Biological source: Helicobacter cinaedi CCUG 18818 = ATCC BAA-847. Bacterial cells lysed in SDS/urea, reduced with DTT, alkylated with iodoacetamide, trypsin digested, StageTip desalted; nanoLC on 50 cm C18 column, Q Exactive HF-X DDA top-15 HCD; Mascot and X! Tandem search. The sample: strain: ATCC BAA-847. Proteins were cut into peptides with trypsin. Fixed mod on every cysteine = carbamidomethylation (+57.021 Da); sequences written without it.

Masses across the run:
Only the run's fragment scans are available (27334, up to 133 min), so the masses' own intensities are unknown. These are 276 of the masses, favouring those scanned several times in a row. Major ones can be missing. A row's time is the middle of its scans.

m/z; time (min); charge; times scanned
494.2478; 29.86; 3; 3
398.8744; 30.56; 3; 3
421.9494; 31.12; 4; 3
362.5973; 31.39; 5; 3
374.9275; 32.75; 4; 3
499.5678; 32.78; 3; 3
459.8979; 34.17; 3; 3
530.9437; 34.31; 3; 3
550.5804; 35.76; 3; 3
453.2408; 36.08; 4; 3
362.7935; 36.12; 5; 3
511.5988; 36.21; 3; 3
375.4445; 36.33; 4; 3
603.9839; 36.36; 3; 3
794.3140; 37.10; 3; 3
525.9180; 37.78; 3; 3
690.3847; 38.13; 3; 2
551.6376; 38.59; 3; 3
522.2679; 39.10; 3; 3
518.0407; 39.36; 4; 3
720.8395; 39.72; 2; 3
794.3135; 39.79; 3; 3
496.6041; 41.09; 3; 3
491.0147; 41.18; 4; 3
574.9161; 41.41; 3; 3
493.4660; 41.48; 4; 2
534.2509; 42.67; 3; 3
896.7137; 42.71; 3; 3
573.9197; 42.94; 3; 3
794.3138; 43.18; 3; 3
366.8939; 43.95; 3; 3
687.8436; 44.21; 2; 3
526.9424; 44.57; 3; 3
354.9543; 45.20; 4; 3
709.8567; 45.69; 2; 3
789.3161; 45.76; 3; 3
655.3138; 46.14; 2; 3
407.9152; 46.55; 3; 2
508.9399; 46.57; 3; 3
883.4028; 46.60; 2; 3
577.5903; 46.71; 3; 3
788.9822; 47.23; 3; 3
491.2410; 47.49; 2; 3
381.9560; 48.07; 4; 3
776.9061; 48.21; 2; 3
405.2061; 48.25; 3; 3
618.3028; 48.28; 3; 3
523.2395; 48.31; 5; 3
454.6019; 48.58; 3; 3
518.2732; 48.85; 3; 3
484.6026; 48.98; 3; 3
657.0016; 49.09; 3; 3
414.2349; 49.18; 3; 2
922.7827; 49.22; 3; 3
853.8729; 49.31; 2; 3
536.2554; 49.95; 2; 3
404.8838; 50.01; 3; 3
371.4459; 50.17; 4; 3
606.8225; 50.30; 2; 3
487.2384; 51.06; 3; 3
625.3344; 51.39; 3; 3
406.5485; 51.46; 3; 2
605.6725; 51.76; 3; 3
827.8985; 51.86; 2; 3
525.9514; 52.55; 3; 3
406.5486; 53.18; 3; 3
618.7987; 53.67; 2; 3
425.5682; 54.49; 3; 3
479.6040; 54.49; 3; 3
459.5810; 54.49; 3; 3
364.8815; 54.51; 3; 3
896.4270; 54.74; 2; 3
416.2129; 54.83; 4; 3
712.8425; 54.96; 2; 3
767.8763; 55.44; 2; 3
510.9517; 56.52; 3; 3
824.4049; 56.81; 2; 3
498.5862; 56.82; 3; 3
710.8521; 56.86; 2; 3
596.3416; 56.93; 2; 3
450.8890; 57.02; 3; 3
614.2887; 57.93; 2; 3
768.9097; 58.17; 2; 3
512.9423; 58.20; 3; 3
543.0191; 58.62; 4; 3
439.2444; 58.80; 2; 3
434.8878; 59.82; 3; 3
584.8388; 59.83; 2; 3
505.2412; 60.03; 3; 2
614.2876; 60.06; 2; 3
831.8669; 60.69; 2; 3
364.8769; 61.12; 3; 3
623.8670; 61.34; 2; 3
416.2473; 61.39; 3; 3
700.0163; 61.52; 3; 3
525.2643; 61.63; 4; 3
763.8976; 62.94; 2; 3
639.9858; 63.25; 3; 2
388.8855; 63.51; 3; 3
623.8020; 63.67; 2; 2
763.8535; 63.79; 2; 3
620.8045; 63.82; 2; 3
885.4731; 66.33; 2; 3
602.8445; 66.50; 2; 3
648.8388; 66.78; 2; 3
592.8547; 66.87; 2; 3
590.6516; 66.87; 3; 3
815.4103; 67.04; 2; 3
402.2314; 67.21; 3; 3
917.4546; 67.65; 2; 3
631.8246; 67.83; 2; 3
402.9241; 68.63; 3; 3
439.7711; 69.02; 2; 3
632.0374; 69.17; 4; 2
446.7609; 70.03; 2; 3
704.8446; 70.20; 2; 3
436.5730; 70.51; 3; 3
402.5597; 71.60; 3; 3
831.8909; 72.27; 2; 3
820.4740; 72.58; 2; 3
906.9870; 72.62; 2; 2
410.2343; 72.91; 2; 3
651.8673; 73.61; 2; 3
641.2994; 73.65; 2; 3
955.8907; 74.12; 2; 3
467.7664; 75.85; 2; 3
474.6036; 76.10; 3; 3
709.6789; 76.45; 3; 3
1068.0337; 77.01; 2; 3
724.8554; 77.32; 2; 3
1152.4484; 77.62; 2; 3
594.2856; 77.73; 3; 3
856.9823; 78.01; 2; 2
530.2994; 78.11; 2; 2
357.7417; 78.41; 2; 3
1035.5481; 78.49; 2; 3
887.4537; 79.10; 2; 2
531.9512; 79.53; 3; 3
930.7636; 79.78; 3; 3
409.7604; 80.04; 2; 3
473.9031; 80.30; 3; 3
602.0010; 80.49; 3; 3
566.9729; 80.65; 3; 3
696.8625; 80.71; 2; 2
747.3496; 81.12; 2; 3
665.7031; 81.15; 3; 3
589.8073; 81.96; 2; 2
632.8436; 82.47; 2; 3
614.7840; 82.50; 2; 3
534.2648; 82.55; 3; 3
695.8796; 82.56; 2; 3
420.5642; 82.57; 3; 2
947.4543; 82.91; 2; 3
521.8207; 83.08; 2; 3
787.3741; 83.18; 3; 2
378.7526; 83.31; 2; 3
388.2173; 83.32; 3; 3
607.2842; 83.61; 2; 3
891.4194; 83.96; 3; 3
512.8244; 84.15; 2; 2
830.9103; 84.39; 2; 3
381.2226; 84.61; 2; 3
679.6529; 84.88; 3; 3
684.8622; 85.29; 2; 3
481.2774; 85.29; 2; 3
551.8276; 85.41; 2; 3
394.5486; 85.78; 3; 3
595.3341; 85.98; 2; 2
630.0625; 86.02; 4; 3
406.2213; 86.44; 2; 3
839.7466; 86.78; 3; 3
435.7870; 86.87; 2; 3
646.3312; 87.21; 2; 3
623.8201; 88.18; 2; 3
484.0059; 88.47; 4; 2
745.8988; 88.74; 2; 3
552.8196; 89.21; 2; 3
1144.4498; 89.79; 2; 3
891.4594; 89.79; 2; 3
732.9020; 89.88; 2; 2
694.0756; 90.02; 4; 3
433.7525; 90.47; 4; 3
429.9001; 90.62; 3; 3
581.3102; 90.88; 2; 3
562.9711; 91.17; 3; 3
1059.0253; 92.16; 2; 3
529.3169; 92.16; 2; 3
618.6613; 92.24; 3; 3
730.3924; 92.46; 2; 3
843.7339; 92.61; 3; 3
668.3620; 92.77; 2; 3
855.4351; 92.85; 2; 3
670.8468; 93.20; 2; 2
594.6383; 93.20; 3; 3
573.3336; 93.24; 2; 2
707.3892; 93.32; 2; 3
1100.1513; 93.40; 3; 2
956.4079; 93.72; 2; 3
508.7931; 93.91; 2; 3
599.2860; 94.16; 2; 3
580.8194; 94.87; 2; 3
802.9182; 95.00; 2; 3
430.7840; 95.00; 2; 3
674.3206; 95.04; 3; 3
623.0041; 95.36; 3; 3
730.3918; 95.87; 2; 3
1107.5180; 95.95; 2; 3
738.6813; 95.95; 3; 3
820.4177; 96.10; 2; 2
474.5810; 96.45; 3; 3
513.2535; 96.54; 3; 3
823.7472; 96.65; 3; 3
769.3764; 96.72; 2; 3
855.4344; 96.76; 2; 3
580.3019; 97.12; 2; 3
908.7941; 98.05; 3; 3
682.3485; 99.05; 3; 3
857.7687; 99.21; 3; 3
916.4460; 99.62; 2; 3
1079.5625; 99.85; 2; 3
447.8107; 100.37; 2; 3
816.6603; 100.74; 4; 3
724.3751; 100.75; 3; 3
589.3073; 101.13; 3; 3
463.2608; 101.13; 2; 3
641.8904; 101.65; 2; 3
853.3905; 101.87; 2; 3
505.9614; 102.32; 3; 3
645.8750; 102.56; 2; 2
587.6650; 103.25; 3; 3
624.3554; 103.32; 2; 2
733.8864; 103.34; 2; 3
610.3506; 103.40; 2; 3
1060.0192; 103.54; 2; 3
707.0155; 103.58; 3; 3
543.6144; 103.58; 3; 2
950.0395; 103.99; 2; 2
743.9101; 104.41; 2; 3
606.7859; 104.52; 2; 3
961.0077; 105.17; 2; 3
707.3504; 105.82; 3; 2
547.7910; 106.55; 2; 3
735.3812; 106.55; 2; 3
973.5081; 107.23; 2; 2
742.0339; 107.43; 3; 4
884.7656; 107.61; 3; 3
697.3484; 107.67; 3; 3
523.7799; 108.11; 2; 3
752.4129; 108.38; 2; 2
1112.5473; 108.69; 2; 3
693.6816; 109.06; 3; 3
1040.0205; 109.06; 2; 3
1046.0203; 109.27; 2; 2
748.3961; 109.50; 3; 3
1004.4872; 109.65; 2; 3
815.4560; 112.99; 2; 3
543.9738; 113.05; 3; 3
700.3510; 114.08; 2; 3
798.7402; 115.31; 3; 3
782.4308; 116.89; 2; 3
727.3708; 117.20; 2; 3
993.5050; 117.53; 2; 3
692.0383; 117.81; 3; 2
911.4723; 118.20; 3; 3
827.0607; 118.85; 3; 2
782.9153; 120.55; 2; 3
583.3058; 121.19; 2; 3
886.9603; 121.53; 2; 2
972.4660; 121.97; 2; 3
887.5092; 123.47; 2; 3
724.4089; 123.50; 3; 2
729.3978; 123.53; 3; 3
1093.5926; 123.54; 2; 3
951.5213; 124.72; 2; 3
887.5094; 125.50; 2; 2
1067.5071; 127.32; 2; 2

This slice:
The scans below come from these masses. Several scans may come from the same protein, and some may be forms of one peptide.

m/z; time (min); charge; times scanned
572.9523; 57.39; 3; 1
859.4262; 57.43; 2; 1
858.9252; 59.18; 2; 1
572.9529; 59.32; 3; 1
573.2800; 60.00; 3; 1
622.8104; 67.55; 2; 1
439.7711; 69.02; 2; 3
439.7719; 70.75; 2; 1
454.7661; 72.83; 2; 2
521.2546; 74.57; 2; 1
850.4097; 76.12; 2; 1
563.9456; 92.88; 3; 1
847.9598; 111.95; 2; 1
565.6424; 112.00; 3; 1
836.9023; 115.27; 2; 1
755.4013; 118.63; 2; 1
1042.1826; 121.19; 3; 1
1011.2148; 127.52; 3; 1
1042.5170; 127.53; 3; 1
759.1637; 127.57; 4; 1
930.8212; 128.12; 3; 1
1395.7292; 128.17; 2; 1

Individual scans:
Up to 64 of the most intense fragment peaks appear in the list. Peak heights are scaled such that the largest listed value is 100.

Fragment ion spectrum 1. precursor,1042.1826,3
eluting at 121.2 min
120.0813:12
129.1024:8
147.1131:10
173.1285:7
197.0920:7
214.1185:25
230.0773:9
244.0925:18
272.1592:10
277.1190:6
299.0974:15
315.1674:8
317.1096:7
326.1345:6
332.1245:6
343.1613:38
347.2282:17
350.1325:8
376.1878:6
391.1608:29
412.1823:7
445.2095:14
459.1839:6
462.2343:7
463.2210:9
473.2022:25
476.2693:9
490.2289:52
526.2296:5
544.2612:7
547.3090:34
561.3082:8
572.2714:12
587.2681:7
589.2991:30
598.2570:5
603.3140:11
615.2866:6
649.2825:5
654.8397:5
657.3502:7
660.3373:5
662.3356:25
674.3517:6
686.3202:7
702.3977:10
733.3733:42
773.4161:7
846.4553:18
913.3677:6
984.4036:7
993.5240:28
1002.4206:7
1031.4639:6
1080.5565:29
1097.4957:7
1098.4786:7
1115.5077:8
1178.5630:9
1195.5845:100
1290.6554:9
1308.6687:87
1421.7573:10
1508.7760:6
Likeliest peptide: VNEFVIANDSAAGVDNSIIN[Deamidated]SFIADAESLK (prob. 99%)
Source protein: Multifunctional fusion protein (rpoB, A0ABN0B7Z4)
Interpreted peaks: y1 at 147.1131 | y3 at 347.2282 | y4 at 476.2693 | y5 at 547.3090 | y6 at 662.3356 | y7 at 733.3733 | y8 at 846.4553 | y9 at 993.5240 | y10 at 1080.5565 | y11 at 1195.5845 | y12 at 1308.6687 | y12++ at 654.8397 | y13 at 1421.7573 | y14 at 1508.7760 | b2 at 214.1185 | b3 at 343.1613 | b4 at 490.2289 | b5 at 589.2991 | b7 at 773.4161 | y1-H2O at 129.1024 | y11-NH3 at 1178.5630 | y12-H2O at 1290.6554 | b2-NH3 at 197.0920 | b3-NH3 at 326.1345 | b4-NH3 at 473.2022 | b5-NH3 at 572.2714 | a3 at 315.1674 | a4 at 462.2343 | ND internal at 230.0773 | NE internal at 244.0925 | EF internal at 277.1190 | NDS-H2O internal at 299.0974 | NDS internal at 317.1096 | N[Deamidated]SF-H2O internal at 332.1245 | N[Deamidated]SF internal at 350.1325 | EFV internal at 376.1878 | NEF internal at 391.1608 | IN[Deamidated]SF internal at 463.2210 | Imm-F at 120.0813

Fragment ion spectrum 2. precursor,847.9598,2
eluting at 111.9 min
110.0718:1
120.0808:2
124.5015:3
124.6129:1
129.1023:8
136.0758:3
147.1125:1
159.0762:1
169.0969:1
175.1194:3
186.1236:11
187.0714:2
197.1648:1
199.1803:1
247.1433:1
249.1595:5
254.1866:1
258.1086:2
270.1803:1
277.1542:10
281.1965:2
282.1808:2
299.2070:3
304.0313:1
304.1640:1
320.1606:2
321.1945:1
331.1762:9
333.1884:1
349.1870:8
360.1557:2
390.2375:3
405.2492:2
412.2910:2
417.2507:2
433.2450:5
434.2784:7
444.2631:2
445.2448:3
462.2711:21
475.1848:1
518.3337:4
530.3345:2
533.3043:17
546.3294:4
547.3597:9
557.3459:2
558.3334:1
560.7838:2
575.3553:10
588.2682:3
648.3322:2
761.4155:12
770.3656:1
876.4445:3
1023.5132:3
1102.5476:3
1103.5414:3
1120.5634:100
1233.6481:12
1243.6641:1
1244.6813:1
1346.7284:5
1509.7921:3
Likeliest peptide: GKYLIPFDIDSIGTR (prob. 99%)
Source protein: Multifunctional fusion protein (rpoB, A0ABN0B7Z4)
Interpreted peaks: y1 at 175.1194 | y3 at 333.1884 | y5 at 533.3043 | y6 at 648.3322 | y7 at 761.4155 | y8 at 876.4445 | y9 at 1023.5132 | y10 at 1120.5634 | y10++ at 560.7838 | y11 at 1233.6481 | y12 at 1346.7284 | y13 at 1509.7921 | b2 at 186.1236 | b3 at 349.1870 | b4 at 462.2711 | b5 at 575.3553 | y10-H2O at 1102.5476 | y10-NH3 at 1103.5414 | b2-NH3 at 169.0969 | b3-H2O at 331.1762 | b4-H2O at 444.2631 | b4-NH3 at 445.2448 | b5-H2O at 557.3459 | b5-NH3 at 558.3334 | a3 at 321.1945 | a4 at 434.2784 | a5 at 547.3597 | GT internal at 159.0762 | YL-CO internal at 249.1595 | YL internal at 277.1542 | PFD internal at 360.1557 | YLI internal at 390.2375 | KYL internal at 405.2492 | KYLI internal at 518.3337 | PFDID internal at 588.2682 | Imm-F at 120.0808 | Imm-Y at 136.0758

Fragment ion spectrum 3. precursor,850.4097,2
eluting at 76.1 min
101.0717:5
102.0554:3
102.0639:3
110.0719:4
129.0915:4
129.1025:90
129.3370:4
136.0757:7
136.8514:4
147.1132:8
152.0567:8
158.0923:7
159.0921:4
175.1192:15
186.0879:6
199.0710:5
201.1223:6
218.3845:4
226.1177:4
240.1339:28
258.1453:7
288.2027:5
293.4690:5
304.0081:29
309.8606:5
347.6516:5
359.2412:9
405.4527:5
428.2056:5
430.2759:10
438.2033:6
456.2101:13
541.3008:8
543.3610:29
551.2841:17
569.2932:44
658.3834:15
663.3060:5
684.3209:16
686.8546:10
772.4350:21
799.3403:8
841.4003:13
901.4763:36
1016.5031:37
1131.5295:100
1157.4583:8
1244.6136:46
Likeliest peptide: [Gln->pyro-Glu]-QSEKIDDENDLAAIR (prob. 99%)
Source protein: Multifunctional fusion protein (rpoB, A0ABN0B7Z4)
Interpreted peaks: y1 at 175.1192 | y2 at 288.2027 | y3 at 359.2412 | y4 at 430.2759 | y5 at 543.3610 | y6 at 658.3834 | y7 at 772.4350 | y8 at 901.4763 | y9 at 1016.5031 | y10 at 1131.5295 | y11 at 1244.6136 | y12++ at 686.8546 | b2 at 199.0710 | b4 at 456.2101 | b5 at 569.2932 | b6 at 684.3209 | b7 at 799.3403 | b10 at 1157.4583 | y1-NH3 at 158.0923 | b4-H2O at 438.2033 | b5-H2O at 551.2841 | a5 at 541.3008 | prec-H2O++ at 841.4003 | EK-H2O internal at 240.1339 | EK internal at 258.1453 | Imm-Q at 101.0717 | Imm-E at 102.0554

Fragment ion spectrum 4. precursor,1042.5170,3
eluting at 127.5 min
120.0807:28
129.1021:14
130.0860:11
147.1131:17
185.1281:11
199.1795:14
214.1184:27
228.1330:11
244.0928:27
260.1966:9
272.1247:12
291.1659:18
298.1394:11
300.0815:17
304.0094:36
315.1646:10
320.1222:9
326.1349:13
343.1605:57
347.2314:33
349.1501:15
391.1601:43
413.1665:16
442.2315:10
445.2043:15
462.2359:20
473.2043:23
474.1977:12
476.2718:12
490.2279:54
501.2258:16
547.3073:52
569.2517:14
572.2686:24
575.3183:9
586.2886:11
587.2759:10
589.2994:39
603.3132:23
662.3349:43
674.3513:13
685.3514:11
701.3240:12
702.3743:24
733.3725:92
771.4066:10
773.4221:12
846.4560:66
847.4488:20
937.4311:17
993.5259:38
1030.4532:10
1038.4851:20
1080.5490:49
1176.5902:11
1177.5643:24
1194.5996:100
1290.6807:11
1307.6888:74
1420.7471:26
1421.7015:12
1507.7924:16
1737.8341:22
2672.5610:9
Likeliest peptide: VNEFVIANDSAAGVDN[Deamidated]SIINSFIADAESLK with an M+1 precursor (prob. 65%) / VNEFVIAN[Deamidated]DSAAGVDNSIINSFIADAESLK with an M+1 precursor (prob. 20%)
Source protein: Multifunctional fusion protein (rpoB, A0ABN0B7Z4)
Interpreted peaks for the leading candidate: y1 at 147.1131 | y2 at 260.1966 | y3 at 347.2314 | y4 at 476.2718 | y5 at 547.3073 | y6 at 662.3349 | y7 at 733.3725 | y8 at 846.4560 | y9 at 993.5259 | y10 at 1080.5490 | y11 at 1194.5996 | y12 at 1307.6888 | y13 at 1420.7471 | y14 at 1507.7924 | y16 at 1737.8341 | b2 at 214.1184 | b3 at 343.1605 | b4 at 490.2279 | b5 at 589.2994 | b6 at 702.3743 | b7 at 773.4221 | y1-H2O at 129.1021 | y1-NH3 at 130.0860 | y11-H2O at 1176.5902 | y11-NH3 at 1177.5643 | b3-NH3 at 326.1349 | b4-NH3 at 473.2043 | b5-NH3 at 572.2686 | b6-NH3 at 685.3514 | a3 at 315.1646 | a4 at 462.2359 | IA internal at 185.1281 | IN internal at 228.1330 | NE internal at 244.0928 | GVD internal at 272.1247 | NSF internal at 349.1501 | NEF internal at 391.1601 | Imm-F at 120.0807

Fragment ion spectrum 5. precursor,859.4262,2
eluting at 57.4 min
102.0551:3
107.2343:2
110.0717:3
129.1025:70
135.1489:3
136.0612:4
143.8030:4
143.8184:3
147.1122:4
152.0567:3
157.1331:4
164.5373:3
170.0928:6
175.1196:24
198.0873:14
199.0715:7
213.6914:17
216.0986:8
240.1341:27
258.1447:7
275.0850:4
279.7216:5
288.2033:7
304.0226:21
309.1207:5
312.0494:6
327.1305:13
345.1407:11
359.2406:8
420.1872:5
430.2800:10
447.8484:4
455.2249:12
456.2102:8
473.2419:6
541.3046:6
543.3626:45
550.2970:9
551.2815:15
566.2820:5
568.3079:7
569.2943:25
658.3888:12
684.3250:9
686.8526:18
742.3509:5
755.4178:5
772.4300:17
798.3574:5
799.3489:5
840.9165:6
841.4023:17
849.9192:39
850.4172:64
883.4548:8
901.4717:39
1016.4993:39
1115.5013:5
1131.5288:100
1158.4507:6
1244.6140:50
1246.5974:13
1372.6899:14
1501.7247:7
Likeliest peptide: QSEKIDDENDLAAIR with an M+1 precursor (prob. 99%)
Source protein: Multifunctional fusion protein (rpoB, A0ABN0B7Z4)
Interpreted peaks: y1 at 175.1196 | y2 at 288.2033 | y3 at 359.2406 | y4 at 430.2800 | y5 at 543.3626 | y6 at 658.3888 | y7 at 772.4300 | y8 at 901.4717 | y9 at 1016.4993 | y10 at 1131.5288 | y11 at 1244.6140 | y12 at 1372.6899 | y12++ at 686.8526 | b2 at 216.0986 | b3 at 345.1407 | b4 at 473.2419 | y8-H2O at 883.4548 | b2-H2O at 198.0873 | b2-NH3 at 199.0715 | b3-H2O at 327.1305 | b4-H2O at 455.2249 | b4-NH3 at 456.2102 | b5-H2O at 568.3079 | b5-NH3 at 569.2943 | b6-NH3 at 684.3250 | b7-H2O at 798.3574 | b7-NH3 at 799.3489 | prec-H2O++ at 849.9192 | prec-NH3++ at 850.4172 | EK-H2O internal at 240.1341 | EK internal at 258.1447 | Imm-E at 102.0551

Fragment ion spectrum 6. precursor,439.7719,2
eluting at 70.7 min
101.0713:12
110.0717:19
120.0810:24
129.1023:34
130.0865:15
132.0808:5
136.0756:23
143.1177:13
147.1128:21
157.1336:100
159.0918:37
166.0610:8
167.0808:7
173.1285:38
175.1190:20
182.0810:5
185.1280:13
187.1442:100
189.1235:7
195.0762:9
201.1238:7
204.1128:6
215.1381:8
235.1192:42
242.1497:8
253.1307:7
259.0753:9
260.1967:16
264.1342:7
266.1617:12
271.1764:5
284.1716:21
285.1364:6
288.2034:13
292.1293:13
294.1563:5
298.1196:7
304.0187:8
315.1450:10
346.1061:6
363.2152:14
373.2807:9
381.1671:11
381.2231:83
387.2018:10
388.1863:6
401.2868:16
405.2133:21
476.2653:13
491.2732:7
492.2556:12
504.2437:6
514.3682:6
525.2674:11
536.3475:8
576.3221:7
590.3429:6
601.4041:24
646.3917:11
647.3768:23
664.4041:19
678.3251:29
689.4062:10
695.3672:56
Likeliest peptide: TIQYLLK (prob. 99%)
Source protein: Multifunctional fusion protein (rpoB, A0ABN0B7Z4)
Interpreted peaks: y1 at 147.1128 | y2 at 260.1967 | y3 at 373.2807 | y4 at 536.3475 | y5 at 664.4041 | b2 at 215.1381 | y1-H2O at 129.1023 | y1-NH3 at 130.0865 | y5-NH3 at 647.3768 | a2 at 187.1442 | IQY internal at 405.2133 | Imm-Q at 101.0713 | Imm-Y at 136.0756

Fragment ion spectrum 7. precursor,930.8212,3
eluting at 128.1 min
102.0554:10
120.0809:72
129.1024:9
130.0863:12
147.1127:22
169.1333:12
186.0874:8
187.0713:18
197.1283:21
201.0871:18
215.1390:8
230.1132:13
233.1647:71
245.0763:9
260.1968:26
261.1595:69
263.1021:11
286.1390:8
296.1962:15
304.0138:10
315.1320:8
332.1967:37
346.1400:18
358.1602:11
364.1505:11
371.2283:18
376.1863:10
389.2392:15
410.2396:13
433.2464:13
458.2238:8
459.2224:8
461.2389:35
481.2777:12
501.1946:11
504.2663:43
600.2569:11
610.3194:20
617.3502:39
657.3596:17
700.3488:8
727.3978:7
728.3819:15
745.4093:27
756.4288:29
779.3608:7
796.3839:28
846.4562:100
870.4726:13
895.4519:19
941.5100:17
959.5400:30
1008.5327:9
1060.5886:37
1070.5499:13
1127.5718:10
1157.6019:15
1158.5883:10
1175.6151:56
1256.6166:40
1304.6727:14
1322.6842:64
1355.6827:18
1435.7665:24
Likeliest peptide: FLAEPVVNAEGEVLFDTLTQLDELK (prob. 99%)
Source protein: Multifunctional fusion protein (rpoB, A0ABN0B7Z4)
Interpreted peaks: y1 at 147.1127 | y2 at 260.1968 | y3 at 389.2392 | y4 at 504.2663 | y5 at 617.3502 | y6 at 745.4093 | y7 at 846.4562 | y8 at 959.5400 | y9 at 1060.5886 | y10 at 1175.6151 | y11 at 1322.6842 | y12 at 1435.7665 | b2 at 261.1595 | b3 at 332.1967 | b4 at 461.2389 | b6 at 657.3596 | b7 at 756.4288 | b8 at 870.4726 | b9 at 941.5100 | b10 at 1070.5499 | b11 at 1127.5718 | b12 at 1256.6166 | b13 at 1355.6827 | y1-H2O at 129.1024 | y1-NH3 at 130.0863 | y3-H2O at 371.2283 | y6-H2O at 727.3978 | y6-NH3 at 728.3819 | y10-H2O at 1157.6019 | y10-NH3 at 1158.5883 | y11-H2O at 1304.6727 | a2 at 233.1647 | a4 at 433.2464 | PV-CO internal at 169.1333 | NA internal at 186.0874 | EG internal at 187.0713 | PV internal at 197.1283 | AE internal at 201.0871 | TL internal at 215.1390 | TQ internal at 230.1132 | DE internal at 245.0763 | FD internal at 263.1021 | GEV internal at 286.1390 | PVV internal at 296.1962 | NAE internal at 315.1320 | FDT-H2O internal at 346.1400 | LDE internal at 358.1602 | FDT internal at 364.1505 | LFD internal at 376.1863 | PVVN internal at 410.2396 | TQLD internal at 458.2238 | PVVNA internal at 481.2777 | PVVNAE internal at 610.3194 | Imm-E at 102.0554 | Imm-F at 120.0809

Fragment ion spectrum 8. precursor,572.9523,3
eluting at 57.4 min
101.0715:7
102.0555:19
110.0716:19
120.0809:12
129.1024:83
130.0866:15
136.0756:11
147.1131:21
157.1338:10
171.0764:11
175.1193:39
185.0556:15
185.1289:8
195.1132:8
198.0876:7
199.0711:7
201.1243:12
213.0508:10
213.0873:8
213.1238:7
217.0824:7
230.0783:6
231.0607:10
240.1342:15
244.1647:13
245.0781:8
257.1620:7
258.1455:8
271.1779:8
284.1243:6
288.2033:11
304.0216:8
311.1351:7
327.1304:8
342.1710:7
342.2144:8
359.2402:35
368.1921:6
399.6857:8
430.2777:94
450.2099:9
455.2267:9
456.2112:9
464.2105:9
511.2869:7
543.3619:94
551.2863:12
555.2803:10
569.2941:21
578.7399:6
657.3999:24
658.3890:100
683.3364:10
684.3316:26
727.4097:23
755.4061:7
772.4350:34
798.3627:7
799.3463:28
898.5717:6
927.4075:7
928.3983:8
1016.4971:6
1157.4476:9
Against scan 3, this peptide measures about 17.03 Da heavier. The peaks in common include that scan's y1, y2, y3, y4, y5, y6, y7 and y9.
Likeliest peptide: QSEKIDDENDLAAIR (prob. 99%)
Source protein: Multifunctional fusion protein (rpoB, A0ABN0B7Z4)
Interpreted peaks: y1 at 175.1193 | y2 at 288.2033 | y3 at 359.2402 | y4 at 430.2777 | y5 at 543.3619 | y6 at 658.3890 | y7 at 772.4350 | y9 at 1016.4971 | y2-NH3 at 271.1779 | y3-NH3 at 342.2144 | y7-NH3 at 755.4061 | b2-H2O at 198.0876 | b2-NH3 at 199.0711 | b3-H2O at 327.1304 | b4-H2O at 455.2267 | b4-NH3 at 456.2112 | b5-NH3 at 569.2941 | b6-H2O at 683.3364 | b6-H2O++ at 342.1710 | b7-H2O at 798.3627 | b7-NH3 at 799.3463 | b7-H2O++ at 399.6857 | b8-H2O at 927.4075 | b8-NH3 at 928.3983 | b8-H2O++ at 464.2105 | b10-H2O++ at 578.7399 | a1 at 101.0715 | LA-CO internal at 157.1338 | LA internal at 185.1289 | SE internal at 217.0824 | ND internal at 230.0783 | DD internal at 231.0607 | EK-H2O internal at 240.1342 | DE internal at 245.0781 | EK internal at 258.1455 | Imm-E at 102.0555

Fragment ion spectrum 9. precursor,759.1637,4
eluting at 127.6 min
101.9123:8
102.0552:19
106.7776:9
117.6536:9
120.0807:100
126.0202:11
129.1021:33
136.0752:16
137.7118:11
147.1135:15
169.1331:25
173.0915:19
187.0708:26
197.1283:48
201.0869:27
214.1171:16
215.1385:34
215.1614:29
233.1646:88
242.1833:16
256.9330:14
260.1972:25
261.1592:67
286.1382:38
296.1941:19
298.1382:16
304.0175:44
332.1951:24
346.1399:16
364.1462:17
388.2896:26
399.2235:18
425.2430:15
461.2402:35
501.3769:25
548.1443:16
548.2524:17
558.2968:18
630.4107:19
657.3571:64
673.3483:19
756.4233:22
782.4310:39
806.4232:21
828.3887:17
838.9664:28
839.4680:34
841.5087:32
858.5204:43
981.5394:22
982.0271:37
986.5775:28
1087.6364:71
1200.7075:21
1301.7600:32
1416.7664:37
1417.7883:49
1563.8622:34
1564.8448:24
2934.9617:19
Likeliest peptide: FLAEPVVNAEGEVLFDTLTQLDELKLK with an M+2 precursor (prob. 98%)
Source protein: Multifunctional fusion protein (rpoB, A0ABN0B7Z4)
Interpreted peaks: y1 at 147.1135 | y2 at 260.1972 | y3 at 388.2896 | y4 at 501.3769 | y5 at 630.4107 | y7 at 858.5204 | y8 at 986.5775 | y9 at 1087.6364 | y10 at 1200.7075 | y11 at 1301.7600 | y12 at 1416.7664 | y13 at 1563.8622 | y13++ at 782.4310 | y14++ at 838.9664 | y17++ at 981.5394 | b2 at 261.1592 | b3 at 332.1951 | b4 at 461.2402 | b5 at 558.2968 | b6 at 657.3571 | b7 at 756.4233 | y1-H2O at 129.1021 | y2-H2O at 242.1833 | y7-NH3 at 841.5087 | a2 at 233.1646 | PV-CO internal at 169.1331 | AE-CO internal at 173.0915 | EG internal at 187.0708 | PV internal at 197.1283 | AE internal at 201.0869 | VN internal at 214.1171 | TL internal at 215.1385 | GEV internal at 286.1382 | PVV internal at 296.1941 | AEP internal at 298.1382 | FDT-H2O internal at 346.1399 | FDT internal at 364.1462 | GEVL internal at 399.2235 | Imm-E at 102.0552 | Imm-F at 120.0807 | y14++ isotope at 839.4680

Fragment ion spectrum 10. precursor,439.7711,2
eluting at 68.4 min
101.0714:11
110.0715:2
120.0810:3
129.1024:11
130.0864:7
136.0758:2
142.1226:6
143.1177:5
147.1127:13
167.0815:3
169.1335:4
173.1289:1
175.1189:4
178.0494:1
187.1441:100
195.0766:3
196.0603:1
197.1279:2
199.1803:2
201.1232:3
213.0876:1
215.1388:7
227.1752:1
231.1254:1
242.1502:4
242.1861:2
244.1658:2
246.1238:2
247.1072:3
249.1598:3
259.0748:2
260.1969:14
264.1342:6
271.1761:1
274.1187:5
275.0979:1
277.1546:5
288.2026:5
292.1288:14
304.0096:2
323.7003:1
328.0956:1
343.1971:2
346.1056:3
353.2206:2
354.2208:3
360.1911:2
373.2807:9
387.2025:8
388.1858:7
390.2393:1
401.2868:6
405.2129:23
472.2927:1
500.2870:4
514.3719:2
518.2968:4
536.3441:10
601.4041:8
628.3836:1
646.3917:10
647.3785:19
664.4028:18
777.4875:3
The same precursor as scan 6, but 2 min earlier. Recurring here: that scan's b2, y1, y2, y3, y4 and y5.
Likeliest peptide: TIQYLLK (prob. 99%)
Source protein: Multifunctional fusion protein (rpoB, A0ABN0B7Z4)
Interpreted peaks: y1 at 147.1127 | y2 at 260.1969 | y3 at 373.2807 | y4 at 536.3441 | y5 at 664.4028 | y6 at 777.4875 | b2 at 215.1388 | b3 at 343.1971 | y1-H2O at 129.1024 | y1-NH3 at 130.0864 | y2-H2O at 242.1861 | y5-NH3 at 647.3785 | b2-H2O at 197.1279 | a2 at 187.1441 | LL-CO internal at 199.1803 | LL internal at 227.1752 | IQ internal at 242.1502 | YL-CO internal at 249.1598 | QY-CO internal at 264.1342 | YL internal at 277.1546 | QY internal at 292.1288 | YLL internal at 390.2393 | IQY internal at 405.2129 | IQYL internal at 518.2968 | Imm-Q at 101.0714 | Imm-Y at 136.0758

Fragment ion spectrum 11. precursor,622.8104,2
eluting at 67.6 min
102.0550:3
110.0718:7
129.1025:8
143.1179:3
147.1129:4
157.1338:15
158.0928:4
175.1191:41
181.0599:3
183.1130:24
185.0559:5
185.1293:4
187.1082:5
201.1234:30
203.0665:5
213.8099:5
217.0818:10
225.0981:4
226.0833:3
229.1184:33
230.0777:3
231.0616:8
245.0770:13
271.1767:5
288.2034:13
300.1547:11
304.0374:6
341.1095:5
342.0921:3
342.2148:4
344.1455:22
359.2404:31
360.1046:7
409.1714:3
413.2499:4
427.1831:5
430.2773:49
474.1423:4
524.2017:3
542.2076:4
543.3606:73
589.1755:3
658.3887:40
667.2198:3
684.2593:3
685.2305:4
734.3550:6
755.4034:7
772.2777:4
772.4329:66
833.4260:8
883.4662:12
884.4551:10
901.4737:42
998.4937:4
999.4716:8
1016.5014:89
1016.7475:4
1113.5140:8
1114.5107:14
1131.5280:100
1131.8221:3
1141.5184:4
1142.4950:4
Against scan 8, the neutral mass is about 472.23 Da lighter. The peaks in common include scan 8's y1, y2, y3, y4, y5, y6, y7 and y9.
Likeliest peptide: IDDENDLAAIR (prob. 99%)
Source protein: Multifunctional fusion protein (rpoB, A0ABN0B7Z4)
Interpreted peaks: y1 at 175.1191 | y2 at 288.2034 | y3 at 359.2404 | y4 at 430.2773 | y5 at 543.3606 | y6 at 658.3887 | y7 at 772.4329 | y8 at 901.4737 | y9 at 1016.5014 | y10 at 1131.5280 | b2 at 229.1184 | b3 at 344.1455 | y1-NH3 at 158.0928 | y2-NH3 at 271.1767 | y3-NH3 at 342.2148 | y4-NH3 at 413.2499 | y7-NH3 at 755.4034 | y8-H2O at 883.4662 | y8-NH3 at 884.4551 | y9-H2O at 998.4937 | y9-NH3 at 999.4716 | y10-H2O at 1113.5140 | y10-NH3 at 1114.5107 | b6-NH3 at 685.2305 | a2 at 201.1234 | LA-CO internal at 157.1338 | LA internal at 185.1293 | DD-CO internal at 203.0665 | DE-CO internal at 217.0818 | ND internal at 230.0777 | DD internal at 231.0616 | DE internal at 245.0770 | DLA internal at 300.1547 | DDE-H2O internal at 342.0921 | DDE internal at 360.1046 | Imm-E at 102.0550

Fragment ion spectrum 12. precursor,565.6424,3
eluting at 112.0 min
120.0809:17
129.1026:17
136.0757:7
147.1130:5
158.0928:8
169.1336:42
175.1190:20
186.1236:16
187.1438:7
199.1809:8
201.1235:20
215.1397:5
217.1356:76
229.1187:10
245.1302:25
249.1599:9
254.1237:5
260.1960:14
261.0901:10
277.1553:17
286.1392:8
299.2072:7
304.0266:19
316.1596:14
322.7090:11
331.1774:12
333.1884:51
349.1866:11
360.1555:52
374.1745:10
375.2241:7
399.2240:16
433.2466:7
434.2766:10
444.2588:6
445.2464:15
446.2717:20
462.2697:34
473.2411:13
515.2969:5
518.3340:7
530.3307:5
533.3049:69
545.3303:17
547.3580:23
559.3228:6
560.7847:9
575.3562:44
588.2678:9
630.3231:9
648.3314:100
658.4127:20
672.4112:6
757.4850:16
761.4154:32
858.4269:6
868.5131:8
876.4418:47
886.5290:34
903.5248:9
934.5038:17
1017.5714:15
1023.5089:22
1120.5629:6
The same neutral mass as scan 2, in a different charge state and at about the same time. Recurring here: that scan's y3, y5, y6, y7, y8, y9, y10 and y10++.
Likeliest peptide: GKYLIPFDIDSIGTR (prob. 99%)
Source protein: Multifunctional fusion protein (rpoB, A0ABN0B7Z4)
Interpreted peaks: y1 at 175.1190 | y3 at 333.1884 | y4 at 446.2717 | y5 at 533.3049 | y6 at 648.3314 | y7 at 761.4154 | y8 at 876.4418 | y9 at 1023.5089 | y10 at 1120.5629 | y10++ at 560.7847 | b2 at 186.1236 | b3 at 349.1866 | b4 at 462.2697 | b5 at 575.3562 | b6 at 672.4112 | b8 at 934.5038 | y1-NH3 at 158.0928 | y3-NH3 at 316.1596 | y5-H2O at 515.2969 | y6-H2O at 630.3231 | y8-H2O at 858.4269 | b3-H2O at 331.1774 | b4-H2O at 444.2588 | b4-NH3 at 445.2464 | a4 at 434.2766 | a5 at 547.3580 | SI internal at 201.1235 | DI internal at 229.1187 | YL-CO internal at 249.1599 | YL internal at 277.1553 | PFD internal at 360.1555 | KYLI internal at 518.3340 | PFDID internal at 588.2678 | Imm-F at 120.0809 | Imm-Y at 136.0757
Further peaks fit a co-eluting peptide: IMEVLGLDIK (2+, m/z 565.83): y1 at 147.1130 | b2 at 245.1302 | y2 at 260.1960 | b3 at 374.1745 | y3 at 375.2241 | b4 at 473.2411 | y5 at 545.3303 | y6 at 658.4127 | y7 at 757.4850 | y8 at 886.5290 | y9 at 1017.5714

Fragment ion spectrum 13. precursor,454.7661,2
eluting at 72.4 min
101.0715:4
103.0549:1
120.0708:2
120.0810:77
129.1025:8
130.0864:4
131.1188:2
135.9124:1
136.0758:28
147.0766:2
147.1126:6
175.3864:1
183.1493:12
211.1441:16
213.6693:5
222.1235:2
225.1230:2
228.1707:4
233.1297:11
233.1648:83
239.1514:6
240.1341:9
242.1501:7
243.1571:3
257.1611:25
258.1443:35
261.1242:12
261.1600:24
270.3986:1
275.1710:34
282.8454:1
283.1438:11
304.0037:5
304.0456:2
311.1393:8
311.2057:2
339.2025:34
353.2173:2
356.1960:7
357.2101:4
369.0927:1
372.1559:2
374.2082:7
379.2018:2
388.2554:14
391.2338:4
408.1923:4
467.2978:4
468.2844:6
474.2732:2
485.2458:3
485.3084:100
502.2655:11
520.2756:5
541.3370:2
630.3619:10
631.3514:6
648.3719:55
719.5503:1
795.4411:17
Likeliest peptide: IFYPLQK (prob. 99%)
Source protein: Multifunctional fusion protein (rpoB, A0ABN0B7Z4)
Interpreted peaks: y1 at 147.1126 | y2 at 275.1710 | y3 at 388.2554 | y4 at 485.3084 | y4++ at 243.1571 | y5 at 648.3719 | y6 at 795.4411 | b2 at 261.1600 | y1-H2O at 129.1025 | y1-NH3 at 130.0864 | y2-H2O at 257.1611 | y2-NH3 at 258.1443 | y4-H2O at 467.2978 | y4-NH3 at 468.2844 | y5-NH3 at 631.3514 | a2 at 233.1648 | PL-CO internal at 183.1493 | PL internal at 211.1441 | YP-CO internal at 233.1297 | LQ internal at 242.1501 | YP internal at 261.1242 | FY-CO internal at 283.1438 | FY internal at 311.1393 | PLQ internal at 339.2025 | YPL internal at 374.2082 | FYP internal at 408.1923 | YPLQ internal at 502.2655 | Imm-Q at 101.0715 | Imm-F at 120.0810 | Imm-Y at 136.0758

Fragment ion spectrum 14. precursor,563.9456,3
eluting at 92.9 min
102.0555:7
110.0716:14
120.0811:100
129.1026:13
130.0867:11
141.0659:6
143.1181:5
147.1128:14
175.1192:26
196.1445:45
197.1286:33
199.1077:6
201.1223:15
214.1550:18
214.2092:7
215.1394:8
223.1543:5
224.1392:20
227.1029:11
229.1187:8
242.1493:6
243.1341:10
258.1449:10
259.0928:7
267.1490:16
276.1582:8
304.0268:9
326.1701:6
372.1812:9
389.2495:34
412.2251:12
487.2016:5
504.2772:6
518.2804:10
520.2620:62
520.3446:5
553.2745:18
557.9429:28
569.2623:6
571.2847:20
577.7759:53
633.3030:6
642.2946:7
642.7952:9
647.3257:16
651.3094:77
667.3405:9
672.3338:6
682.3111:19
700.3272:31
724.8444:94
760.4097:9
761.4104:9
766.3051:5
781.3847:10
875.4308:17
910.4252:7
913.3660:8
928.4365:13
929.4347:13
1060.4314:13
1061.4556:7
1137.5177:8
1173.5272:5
Likeliest peptide: QLFFDSERYDLTR (prob. 99%)
Source protein: Multifunctional fusion protein (rpoB, A0ABN0B7Z4)
Interpreted peaks: y1 at 175.1192 | y3 at 389.2495 | y4 at 504.2772 | y5 at 667.3405 | y6++ at 412.2251 | y8++ at 520.2620 | y9++ at 577.7759 | y11++ at 724.8444 | y12++ at 781.3847 | b2 at 242.1493 | b5 at 651.3094 | y9-NH3 at 1137.5177 | y9-NH3++ at 569.2623 | y10-NH3++ at 642.7952 | b2-H2O at 224.1392 | b4-H2O at 518.2804 | b5-H2O at 633.3030 | b10-H2O++ at 642.2946 | a2 at 214.1550 | prec-H2O+++ at 557.9429 | LT-H2O internal at 197.1286 | DL-CO internal at 201.1223 | LT internal at 215.1394 | DL internal at 229.1187 | Imm-E at 102.0555 | Imm-F at 120.0811

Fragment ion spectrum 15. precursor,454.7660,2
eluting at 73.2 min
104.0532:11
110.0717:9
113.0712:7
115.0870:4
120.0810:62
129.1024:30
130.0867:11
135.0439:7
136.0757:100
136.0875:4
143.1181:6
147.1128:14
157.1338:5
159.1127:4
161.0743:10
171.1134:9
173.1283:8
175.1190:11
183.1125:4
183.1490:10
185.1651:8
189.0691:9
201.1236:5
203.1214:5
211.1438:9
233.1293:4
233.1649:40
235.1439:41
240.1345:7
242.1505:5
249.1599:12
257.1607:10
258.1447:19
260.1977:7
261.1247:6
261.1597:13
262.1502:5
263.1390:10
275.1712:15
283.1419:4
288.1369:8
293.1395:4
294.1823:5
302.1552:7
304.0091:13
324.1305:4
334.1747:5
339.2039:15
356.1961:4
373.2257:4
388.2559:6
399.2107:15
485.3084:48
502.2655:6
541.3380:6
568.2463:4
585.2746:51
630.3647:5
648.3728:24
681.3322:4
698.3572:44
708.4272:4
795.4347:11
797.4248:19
Same precursor as scan 13. Recurring here: scan 13's b2, y1, y2, y3, y4, y5 and y6.
Likeliest peptide: IFYPLQK (prob. 99%)
Source protein: Multifunctional fusion protein (rpoB, A0ABN0B7Z4)
Interpreted peaks: y1 at 147.1128 | y2 at 275.1712 | y3 at 388.2559 | y4 at 485.3084 | y5 at 648.3728 | y6 at 795.4347 | b2 at 261.1597 | y1-H2O at 129.1024 | y1-NH3 at 130.0867 | y2-H2O at 257.1607 | y2-NH3 at 258.1447 | a2 at 233.1649 | PL-CO internal at 183.1490 | PL internal at 211.1438 | YP-CO internal at 233.1293 | LQ internal at 242.1505 | YP internal at 261.1247 | PLQ internal at 339.2039 | YPLQ internal at 502.2655 | Imm-F at 120.0810 | Imm-Y at 136.0757
Further peaks fit a co-eluting peptide: VYIGMVIGEHSR (3+, m/z 454.24): y1 at 175.1190 | y2 at 262.1502 | b2 at 263.1390 | y3 at 399.2107 | y5 at 585.2746 | y6 at 698.3572 | y7 at 797.4248

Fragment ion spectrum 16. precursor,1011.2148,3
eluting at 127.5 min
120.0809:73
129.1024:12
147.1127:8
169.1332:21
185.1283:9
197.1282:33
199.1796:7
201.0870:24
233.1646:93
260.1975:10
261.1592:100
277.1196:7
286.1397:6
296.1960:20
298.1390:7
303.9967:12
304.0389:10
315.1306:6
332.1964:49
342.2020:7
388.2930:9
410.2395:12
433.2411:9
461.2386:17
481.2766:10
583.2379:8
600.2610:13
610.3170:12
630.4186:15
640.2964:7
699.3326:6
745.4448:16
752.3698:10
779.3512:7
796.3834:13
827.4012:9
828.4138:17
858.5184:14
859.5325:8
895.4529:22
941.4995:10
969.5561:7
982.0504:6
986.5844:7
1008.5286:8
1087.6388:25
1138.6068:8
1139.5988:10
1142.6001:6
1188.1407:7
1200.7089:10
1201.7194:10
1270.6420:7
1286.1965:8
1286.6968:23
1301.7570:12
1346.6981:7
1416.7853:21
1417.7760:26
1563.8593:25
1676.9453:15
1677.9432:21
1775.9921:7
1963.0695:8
Relative to scan 7, this peptide measures about 241.18 Da heavier. Recurring here: scan 7's b2, b3, b4, b9, y1 and y2. Shifted by that mass: scan 7's y3 to 630.4186 (y5 here), y4 to 745.4448 (y6 here), y5 to 858.5184 (y7 here), y6 to 986.5844 (y8 here), y7 to 1087.6388 (y9 here).
Likeliest peptide: FLAEPVVNAEGEVLFDTLTQLDELKLK (prob. 99%)
Source protein: Multifunctional fusion protein (rpoB, A0ABN0B7Z4)
Interpreted peaks: y1 at 147.1127 | y2 at 260.1975 | y3 at 388.2930 | y5 at 630.4186 | y6 at 745.4448 | y7 at 858.5184 | y8 at 986.5844 | y9 at 1087.6388 | y10 at 1200.7089 | y11 at 1301.7570 | y12 at 1416.7853 | y13 at 1563.8593 | y14 at 1676.9453 | y15 at 1775.9921 | y20++ at 1138.6068 | y21++ at 1188.1407 | y23++ at 1286.1965 | b2 at 261.1592 | b3 at 332.1964 | b4 at 461.2386 | b9 at 941.4995 | y1-H2O at 129.1024 | y8-NH3 at 969.5561 | a2 at 233.1646 | a4 at 433.2411 | PV-CO internal at 169.1332 | LA internal at 185.1283 | PV internal at 197.1282 | AE internal at 201.0870 | GEV internal at 286.1397 | PVV internal at 296.1960 | AEP internal at 298.1390 | NAE internal at 315.1306 | EVL internal at 342.2020 | PVVN internal at 410.2395 | PVVNA internal at 481.2766 | PVVNAE internal at 610.3170 | Imm-F at 120.0809 | y10 isotope at 1201.7194 | y23++ isotope at 1286.6968 | y14 isotope at 1677.9432

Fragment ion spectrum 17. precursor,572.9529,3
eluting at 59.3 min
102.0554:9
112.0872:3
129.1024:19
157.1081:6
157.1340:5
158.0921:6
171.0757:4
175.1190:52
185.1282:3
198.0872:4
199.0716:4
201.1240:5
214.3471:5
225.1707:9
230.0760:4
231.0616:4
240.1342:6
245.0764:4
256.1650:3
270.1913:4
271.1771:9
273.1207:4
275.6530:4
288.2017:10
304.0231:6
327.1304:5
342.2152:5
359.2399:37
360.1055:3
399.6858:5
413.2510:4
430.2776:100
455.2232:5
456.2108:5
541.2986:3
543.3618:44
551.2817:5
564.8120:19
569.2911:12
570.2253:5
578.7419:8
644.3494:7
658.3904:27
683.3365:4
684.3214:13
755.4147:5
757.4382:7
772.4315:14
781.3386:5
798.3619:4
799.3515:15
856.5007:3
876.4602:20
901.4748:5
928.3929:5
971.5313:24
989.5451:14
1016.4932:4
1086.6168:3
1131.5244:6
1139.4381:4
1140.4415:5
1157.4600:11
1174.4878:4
The same precursor as scan 8, but 2 min later. The peaks in common include scan 8's y1, y2, y3, y4, y5, y6, y7 and y9.
Likeliest peptide: QSEKIDDENDLAAIR (prob. 99%)
Source protein: Multifunctional fusion protein (rpoB, A0ABN0B7Z4)
Interpreted peaks: y1 at 175.1190 | y2 at 288.2017 | y3 at 359.2399 | y4 at 430.2776 | y5 at 543.3618 | y6 at 658.3904 | y7 at 772.4315 | y8 at 901.4748 | y9 at 1016.4932 | y10 at 1131.5244 | b10 at 1174.4878 | y1-H2O at 157.1081 | y1-NH3 at 158.0921 | y2-NH3 at 271.1771 | y3-NH3 at 342.2152 | y4-NH3 at 413.2510 | b2-H2O at 198.0872 | b2-NH3 at 199.0716 | b3-H2O at 327.1304 | b4-H2O at 455.2232 | b4-NH3 at 456.2108 | b5-NH3 at 569.2911 | b6-H2O at 683.3365 | b6-NH3 at 684.3214 | b7-H2O at 798.3619 | b7-NH3 at 799.3515 | b7-H2O++ at 399.6858 | b8-NH3 at 928.3929 | b10-NH3 at 1157.4600 | b10-H2O++ at 578.7419 | LA-CO internal at 157.1340 | LA internal at 185.1282 | ND internal at 230.0760 | DD internal at 231.0616 | DE internal at 245.0764 | LAA internal at 256.1650 | DDE internal at 360.1055 | Imm-E at 102.0554 | Imm-R-NH3 at 112.0872
Further peaks fit a co-eluting peptide: RLPYNIVDR (2+, m/z 573.33): b2 at 270.1913 | b5 at 644.3494 | b6 at 757.4382 | b7 at 856.5007 | y7 at 876.4602 | b8 at 971.5313 | y8 at 989.5451

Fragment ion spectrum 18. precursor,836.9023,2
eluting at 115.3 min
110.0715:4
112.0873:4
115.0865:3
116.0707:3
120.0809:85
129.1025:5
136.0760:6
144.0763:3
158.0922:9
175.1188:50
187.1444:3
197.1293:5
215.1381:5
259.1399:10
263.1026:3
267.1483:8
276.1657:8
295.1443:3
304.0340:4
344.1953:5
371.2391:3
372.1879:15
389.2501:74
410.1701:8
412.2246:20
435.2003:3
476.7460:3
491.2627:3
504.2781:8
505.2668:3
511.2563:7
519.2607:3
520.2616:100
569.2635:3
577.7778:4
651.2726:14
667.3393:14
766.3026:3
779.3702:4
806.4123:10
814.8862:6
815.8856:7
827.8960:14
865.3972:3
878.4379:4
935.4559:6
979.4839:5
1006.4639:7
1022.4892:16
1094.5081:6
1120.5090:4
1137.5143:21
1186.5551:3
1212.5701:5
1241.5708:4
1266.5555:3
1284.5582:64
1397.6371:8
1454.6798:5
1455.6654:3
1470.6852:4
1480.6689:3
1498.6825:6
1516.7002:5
Against scan 14, the neutral mass is about 17.02 Da lighter. Shared peaks include that scan's y1, y3, y4, y5, y6++, y8++ and y9++.
Likeliest peptide: [Gln->pyro-Glu]-QLFFDSERYDLTR (prob. 99%)
Source protein: Multifunctional fusion protein (rpoB, A0ABN0B7Z4)
Interpreted peaks: y1 at 175.1188 | y2 at 276.1657 | y3 at 389.2501 | y4 at 504.2781 | y5 at 667.3393 | y6++ at 412.2246 | y7++ at 476.7460 | y8++ at 520.2616 | y9++ at 577.7778 | b3 at 372.1879 | b4 at 519.2607 | b8 at 1006.4639 | b10 at 1284.5582 | b11 at 1397.6371 | b12 at 1498.6825 | y1-NH3 at 158.0922 | y2-NH3 at 259.1399 | y3-H2O at 371.2391 | y6-NH3 at 806.4123 | y7-NH3 at 935.4559 | y8-NH3 at 1022.4892 | y8-H2O++ at 511.2563 | y9-NH3 at 1137.5143 | y9-NH3++ at 569.2635 | b12-H2O at 1480.6689 | a2 at 197.1293 | a3 at 344.1953 | a4 at 491.2627 | a12 at 1470.6852 | prec-H2O++ at 827.8960 | LT-CO internal at 187.1444 | LT internal at 215.1381 | FD internal at 263.1026 | FF-CO internal at 267.1483 | FF internal at 295.1443 | FFD internal at 410.1701 | RYD internal at 435.2003 | Imm-R-NH3 at 112.0873 | Imm-F at 120.0809 | Imm-Y at 136.0760

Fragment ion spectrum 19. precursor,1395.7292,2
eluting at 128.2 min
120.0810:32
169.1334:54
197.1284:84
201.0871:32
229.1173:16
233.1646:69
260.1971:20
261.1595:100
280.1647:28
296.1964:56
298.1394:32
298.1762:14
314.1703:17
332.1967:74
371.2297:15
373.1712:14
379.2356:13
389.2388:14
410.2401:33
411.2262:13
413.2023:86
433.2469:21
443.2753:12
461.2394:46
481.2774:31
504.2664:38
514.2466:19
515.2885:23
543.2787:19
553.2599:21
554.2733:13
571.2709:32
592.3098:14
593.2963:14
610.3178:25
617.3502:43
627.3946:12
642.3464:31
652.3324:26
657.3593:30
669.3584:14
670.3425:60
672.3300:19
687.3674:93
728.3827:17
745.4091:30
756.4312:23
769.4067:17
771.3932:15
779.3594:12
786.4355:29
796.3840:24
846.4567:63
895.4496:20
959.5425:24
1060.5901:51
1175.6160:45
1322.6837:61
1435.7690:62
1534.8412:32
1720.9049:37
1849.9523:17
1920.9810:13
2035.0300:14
Same neutral mass as scan 7, at another charge and at about the same time. Recurring here: scan 7's y5, y6, y7, y8, y9, y10, y11 and y12.
Likeliest peptide: FLAEPVVNAEGEVLFDTLTQLDELK (prob. 99%)
Source protein: Multifunctional fusion protein (rpoB, A0ABN0B7Z4)
Interpreted peaks: y2 at 260.1971 | y3 at 389.2388 | y4 at 504.2664 | y5 at 617.3502 | y6 at 745.4091 | y7 at 846.4567 | y8 at 959.5425 | y9 at 1060.5901 | y10 at 1175.6160 | y11 at 1322.6837 | y12 at 1435.7690 | y13 at 1534.8412 | y15 at 1720.9049 | y16 at 1849.9523 | y17 at 1920.9810 | y18 at 2035.0300 | b2 at 261.1595 | b3 at 332.1967 | b4 at 461.2394 | b6 at 657.3593 | b7 at 756.4312 | y3-H2O at 371.2297 | y6-NH3 at 728.3827 | a2 at 233.1646 | a4 at 433.2469 | PV-CO internal at 169.1334 | PV internal at 197.1284 | AE internal at 201.0871 | EV internal at 229.1173 | PVV internal at 296.1964 | AEP internal at 298.1394 | LAE internal at 314.1703 | PVVN internal at 410.2401 | LAEP internal at 411.2262 | PVVNA internal at 481.2774 | PVVNAE internal at 610.3178 | Imm-F at 120.0810

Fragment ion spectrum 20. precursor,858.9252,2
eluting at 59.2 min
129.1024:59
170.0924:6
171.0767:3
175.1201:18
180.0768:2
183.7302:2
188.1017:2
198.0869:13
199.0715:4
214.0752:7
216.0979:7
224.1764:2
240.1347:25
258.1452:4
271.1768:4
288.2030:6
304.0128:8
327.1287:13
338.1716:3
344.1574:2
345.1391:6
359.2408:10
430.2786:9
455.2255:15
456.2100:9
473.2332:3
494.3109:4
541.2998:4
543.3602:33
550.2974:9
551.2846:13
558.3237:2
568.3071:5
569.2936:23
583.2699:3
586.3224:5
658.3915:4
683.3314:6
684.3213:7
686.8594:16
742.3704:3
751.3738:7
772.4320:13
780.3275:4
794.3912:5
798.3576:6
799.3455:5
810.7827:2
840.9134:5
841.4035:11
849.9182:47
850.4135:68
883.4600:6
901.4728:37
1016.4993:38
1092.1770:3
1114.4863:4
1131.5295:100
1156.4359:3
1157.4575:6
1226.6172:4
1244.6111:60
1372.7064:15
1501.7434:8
Same neutral mass as scan 8, at another charge, but 2 min later. The peaks in common include that scan's y1, y2, y3, y4, y5, y6, y7 and y9.
Likeliest peptide: QSEKIDDENDLAAIR (prob. 99%)
Source protein: Multifunctional fusion protein (rpoB, A0ABN0B7Z4)
Interpreted peaks: y1 at 175.1201 | y2 at 288.2030 | y3 at 359.2408 | y4 at 430.2786 | y5 at 543.3602 | y6 at 658.3915 | y7 at 772.4320 | y8 at 901.4728 | y9 at 1016.4993 | y10 at 1131.5295 | y11 at 1244.6111 | y12 at 1372.7064 | y12++ at 686.8594 | y13 at 1501.7434 | y13++ at 751.3738 | b2 at 216.0979 | b3 at 345.1391 | b4 at 473.2332 | b5 at 586.3224 | y2-NH3 at 271.1768 | y8-H2O at 883.4600 | y13-H2O++ at 742.3704 | b2-H2O at 198.0869 | b2-NH3 at 199.0715 | b3-H2O at 327.1287 | b4-H2O at 455.2255 | b4-NH3 at 456.2100 | b5-H2O at 568.3071 | b5-NH3 at 569.2936 | b6-H2O at 683.3314 | b6-NH3 at 684.3213 | b7-H2O at 798.3576 | b7-NH3 at 799.3455 | b10-NH3 at 1157.4575 | a2 at 188.1017 | a5 at 558.3237 | prec-H2O++ at 849.9182 | prec-NH3++ at 850.4135 | EK-H2O internal at 240.1347 | EK internal at 258.1452

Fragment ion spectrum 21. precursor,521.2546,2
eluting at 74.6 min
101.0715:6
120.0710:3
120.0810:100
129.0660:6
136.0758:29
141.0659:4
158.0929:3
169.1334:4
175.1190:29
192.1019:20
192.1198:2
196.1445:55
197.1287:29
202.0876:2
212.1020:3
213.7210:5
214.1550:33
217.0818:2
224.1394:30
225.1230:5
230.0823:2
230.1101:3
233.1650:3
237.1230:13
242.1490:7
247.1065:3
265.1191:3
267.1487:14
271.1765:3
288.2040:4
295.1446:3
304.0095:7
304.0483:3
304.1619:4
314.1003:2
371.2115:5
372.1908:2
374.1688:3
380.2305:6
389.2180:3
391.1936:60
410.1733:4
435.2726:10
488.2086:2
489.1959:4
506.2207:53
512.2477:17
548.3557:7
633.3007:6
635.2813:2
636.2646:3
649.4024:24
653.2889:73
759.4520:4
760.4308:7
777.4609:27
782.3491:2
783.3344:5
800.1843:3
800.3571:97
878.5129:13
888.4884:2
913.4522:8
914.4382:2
Likeliest peptide: QLFFDSER (prob. 99%)
Source protein: Multifunctional fusion protein (rpoB, A0ABN0B7Z4)
Interpreted peaks: y1 at 175.1190 | y2 at 304.1619 | y3 at 391.1936 | y4 at 506.2207 | y5 at 653.2889 | y6 at 800.3571 | b2 at 242.1490 | b3 at 389.2180 | y1-NH3 at 158.0929 | y3-NH3 at 374.1688 | y4-H2O at 488.2086 | y4-NH3 at 489.1959 | y5-H2O at 635.2813 | y5-NH3 at 636.2646 | y6-H2O at 782.3491 | y6-NH3 at 783.3344 | b2-H2O at 224.1394 | b2-NH3 at 225.1230 | b3-H2O at 371.2115 | b3-NH3 at 372.1908 | b5-H2O at 633.3007 | a1 at 101.0715 | a2 at 214.1550 | prec-H2O++ at 512.2477 | SE internal at 217.0818 | FF-CO internal at 267.1487 | FF internal at 295.1446 | FFD internal at 410.1733 | Imm-F at 120.0810
Further peaks fit a co-eluting peptide: YTQTLFIR (2+, m/z 521.29): b2 at 265.1191 | y2 at 288.2040 | y3 at 435.2726 | y4 at 548.3557 | y5 at 649.4024 | y6 at 777.4609 | y7 at 878.5129

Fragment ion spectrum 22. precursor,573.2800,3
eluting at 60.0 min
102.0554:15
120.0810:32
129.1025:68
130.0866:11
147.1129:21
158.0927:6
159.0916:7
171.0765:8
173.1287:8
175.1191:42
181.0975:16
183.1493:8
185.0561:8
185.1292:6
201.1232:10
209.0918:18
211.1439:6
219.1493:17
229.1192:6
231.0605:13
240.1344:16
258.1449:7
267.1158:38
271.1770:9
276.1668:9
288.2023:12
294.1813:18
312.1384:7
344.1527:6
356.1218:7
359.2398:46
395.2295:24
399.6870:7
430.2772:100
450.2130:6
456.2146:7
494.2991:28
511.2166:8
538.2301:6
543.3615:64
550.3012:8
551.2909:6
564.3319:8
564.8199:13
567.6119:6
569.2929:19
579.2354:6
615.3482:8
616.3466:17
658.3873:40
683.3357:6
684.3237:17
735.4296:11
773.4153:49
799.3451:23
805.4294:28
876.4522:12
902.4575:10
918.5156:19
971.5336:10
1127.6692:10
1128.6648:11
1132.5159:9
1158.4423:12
Compared with scan 17, the neutral mass is about 0.98 Da heavier. Recurring here: that scan's y1, y2, y3, y4, y5 and y6. Shifted by that mass: that scan's y7 to 773.4153, y8 to 902.4575, y10 to 1132.5159.
Likeliest peptide: QSEKIDDEN[Deamidated]DLAAIR (prob. 99%)
Source protein: Multifunctional fusion protein (rpoB, A0ABN0B7Z4)
Interpreted peaks: y1 at 175.1191 | y2 at 288.2023 | y3 at 359.2398 | y4 at 430.2772 | y5 at 543.3615 | y6 at 658.3873 | y7 at 773.4153 | y8 at 902.4575 | y10 at 1132.5159 | y1-NH3 at 158.0927 | y2-NH3 at 271.1770 | b5-NH3 at 569.2929 | b6-H2O at 683.3357 | b6-NH3 at 684.3237 | b7-NH3 at 799.3451 | b7-H2O++ at 399.6870 | b10-NH3 at 1158.4423 | b10-H2O++ at 579.2354 | LA internal at 185.1292 | ID-CO internal at 201.1232 | ID internal at 229.1192 | DD internal at 231.0605 | EK-H2O internal at 240.1344 | EK internal at 258.1449 | Imm-E at 102.0554

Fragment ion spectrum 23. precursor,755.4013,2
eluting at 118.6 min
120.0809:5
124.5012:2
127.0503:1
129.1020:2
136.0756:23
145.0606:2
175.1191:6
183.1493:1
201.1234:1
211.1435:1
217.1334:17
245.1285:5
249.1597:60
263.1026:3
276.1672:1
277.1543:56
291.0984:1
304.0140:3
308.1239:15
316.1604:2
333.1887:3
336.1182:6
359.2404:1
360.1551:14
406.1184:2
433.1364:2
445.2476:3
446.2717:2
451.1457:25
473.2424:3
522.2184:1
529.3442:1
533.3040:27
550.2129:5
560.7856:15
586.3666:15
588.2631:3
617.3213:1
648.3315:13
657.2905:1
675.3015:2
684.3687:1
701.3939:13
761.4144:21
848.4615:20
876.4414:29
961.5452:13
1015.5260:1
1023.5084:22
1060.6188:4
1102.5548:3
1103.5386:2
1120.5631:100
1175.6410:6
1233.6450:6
Against scan 2, this peptide measures about 185.12 Da lighter. Recurring here: that scan's y5, y6, y7, y8, y9, y10, y10++ and y11. Moved by the same mass: scan 2's b4 to 277.1543 (b2 here).
Likeliest peptide: YLIPFDIDSIGTR (prob. 99%)
Source protein: Multifunctional fusion protein (rpoB, A0ABN0B7Z4)
Interpreted peaks: y1 at 175.1191 | y2 at 276.1672 | y3 at 333.1887 | y4 at 446.2717 | y5 at 533.3040 | y6 at 648.3315 | y7 at 761.4144 | y8 at 876.4414 | y9 at 1023.5084 | y10 at 1120.5631 | y10++ at 560.7856 | y11 at 1233.6450 | y11++ at 617.3213 | b2 at 277.1543 | y3-NH3 at 316.1604 | y10-H2O at 1102.5548 | y10-NH3 at 1103.5386 | a2 at 249.1597 | IP-CO internal at 183.1493 | SI internal at 201.1234 | IP internal at 211.1435 | PF-CO internal at 217.1334 | PF internal at 245.1285 | FD internal at 263.1026 | PFD internal at 360.1551 | IPFD internal at 473.2424 | PFDID internal at 588.2631 | PFDIDS internal at 675.3015 | Imm-F at 120.0809 | Imm-Y at 136.0756

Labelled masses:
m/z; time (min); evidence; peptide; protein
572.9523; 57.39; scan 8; QSEKIDDENDLAAIR; rpoB
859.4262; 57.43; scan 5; QSEKIDDENDLAAIR with an M+1 precursor; rpoB
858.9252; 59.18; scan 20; QSEKIDDENDLAAIR; rpoB
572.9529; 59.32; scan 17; QSEKIDDENDLAAIR; rpoB
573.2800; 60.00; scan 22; QSEKIDDEN[Deamidated]DLAAIR; rpoB
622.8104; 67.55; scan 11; IDDENDLAAIR; rpoB
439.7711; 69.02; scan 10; TIQYLLK; rpoB
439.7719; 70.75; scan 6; TIQYLLK; rpoB
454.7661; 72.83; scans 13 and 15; IFYPLQK; rpoB
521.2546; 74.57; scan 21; QLFFDSER; rpoB
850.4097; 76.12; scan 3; [Gln->pyro-Glu]-QSEKIDDENDLAAIR; rpoB
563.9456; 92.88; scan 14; QLFFDSERYDLTR; rpoB
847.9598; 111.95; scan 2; GKYLIPFDIDSIGTR; rpoB
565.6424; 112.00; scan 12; GKYLIPFDIDSIGTR; rpoB
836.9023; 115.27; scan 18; [Gln->pyro-Glu]-QLFFDSERYDLTR; rpoB
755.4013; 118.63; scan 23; YLIPFDIDSIGTR; rpoB
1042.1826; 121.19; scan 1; VNEFVIANDSAAGVDNSIIN[Deamidated]SFIADAESLK; rpoB
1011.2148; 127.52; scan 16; FLAEPVVNAEGEVLFDTLTQLDELKLK; rpoB
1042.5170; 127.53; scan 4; VNEFVIANDSAAGVDN[Deamidated]SIINSFIADAESLK with an M+1 precursor (uncertain); rpoB
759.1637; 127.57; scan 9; FLAEPVVNAEGEVLFDTLTQLDELKLK with an M+2 precursor; rpoB
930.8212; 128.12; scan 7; FLAEPVVNAEGEVLFDTLTQLDELK; rpoB
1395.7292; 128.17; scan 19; FLAEPVVNAEGEVLFDTLTQLDELK; rpoB

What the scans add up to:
- Scans 1, 2, 3, 4, 5, 6, 7, 8, 9, 10, 11, 12, 13, 14, 15, 16, 17, 18, 19, 20, 21, 22 and 23: 11 peptides of Multifunctional fusion protein (rpoB, A0ABN0B7Z4). These scans cover residues 225-231, 237-251, 298-324, 331-360, 364-378, 400-412 and 441-447 of its 2891 residues.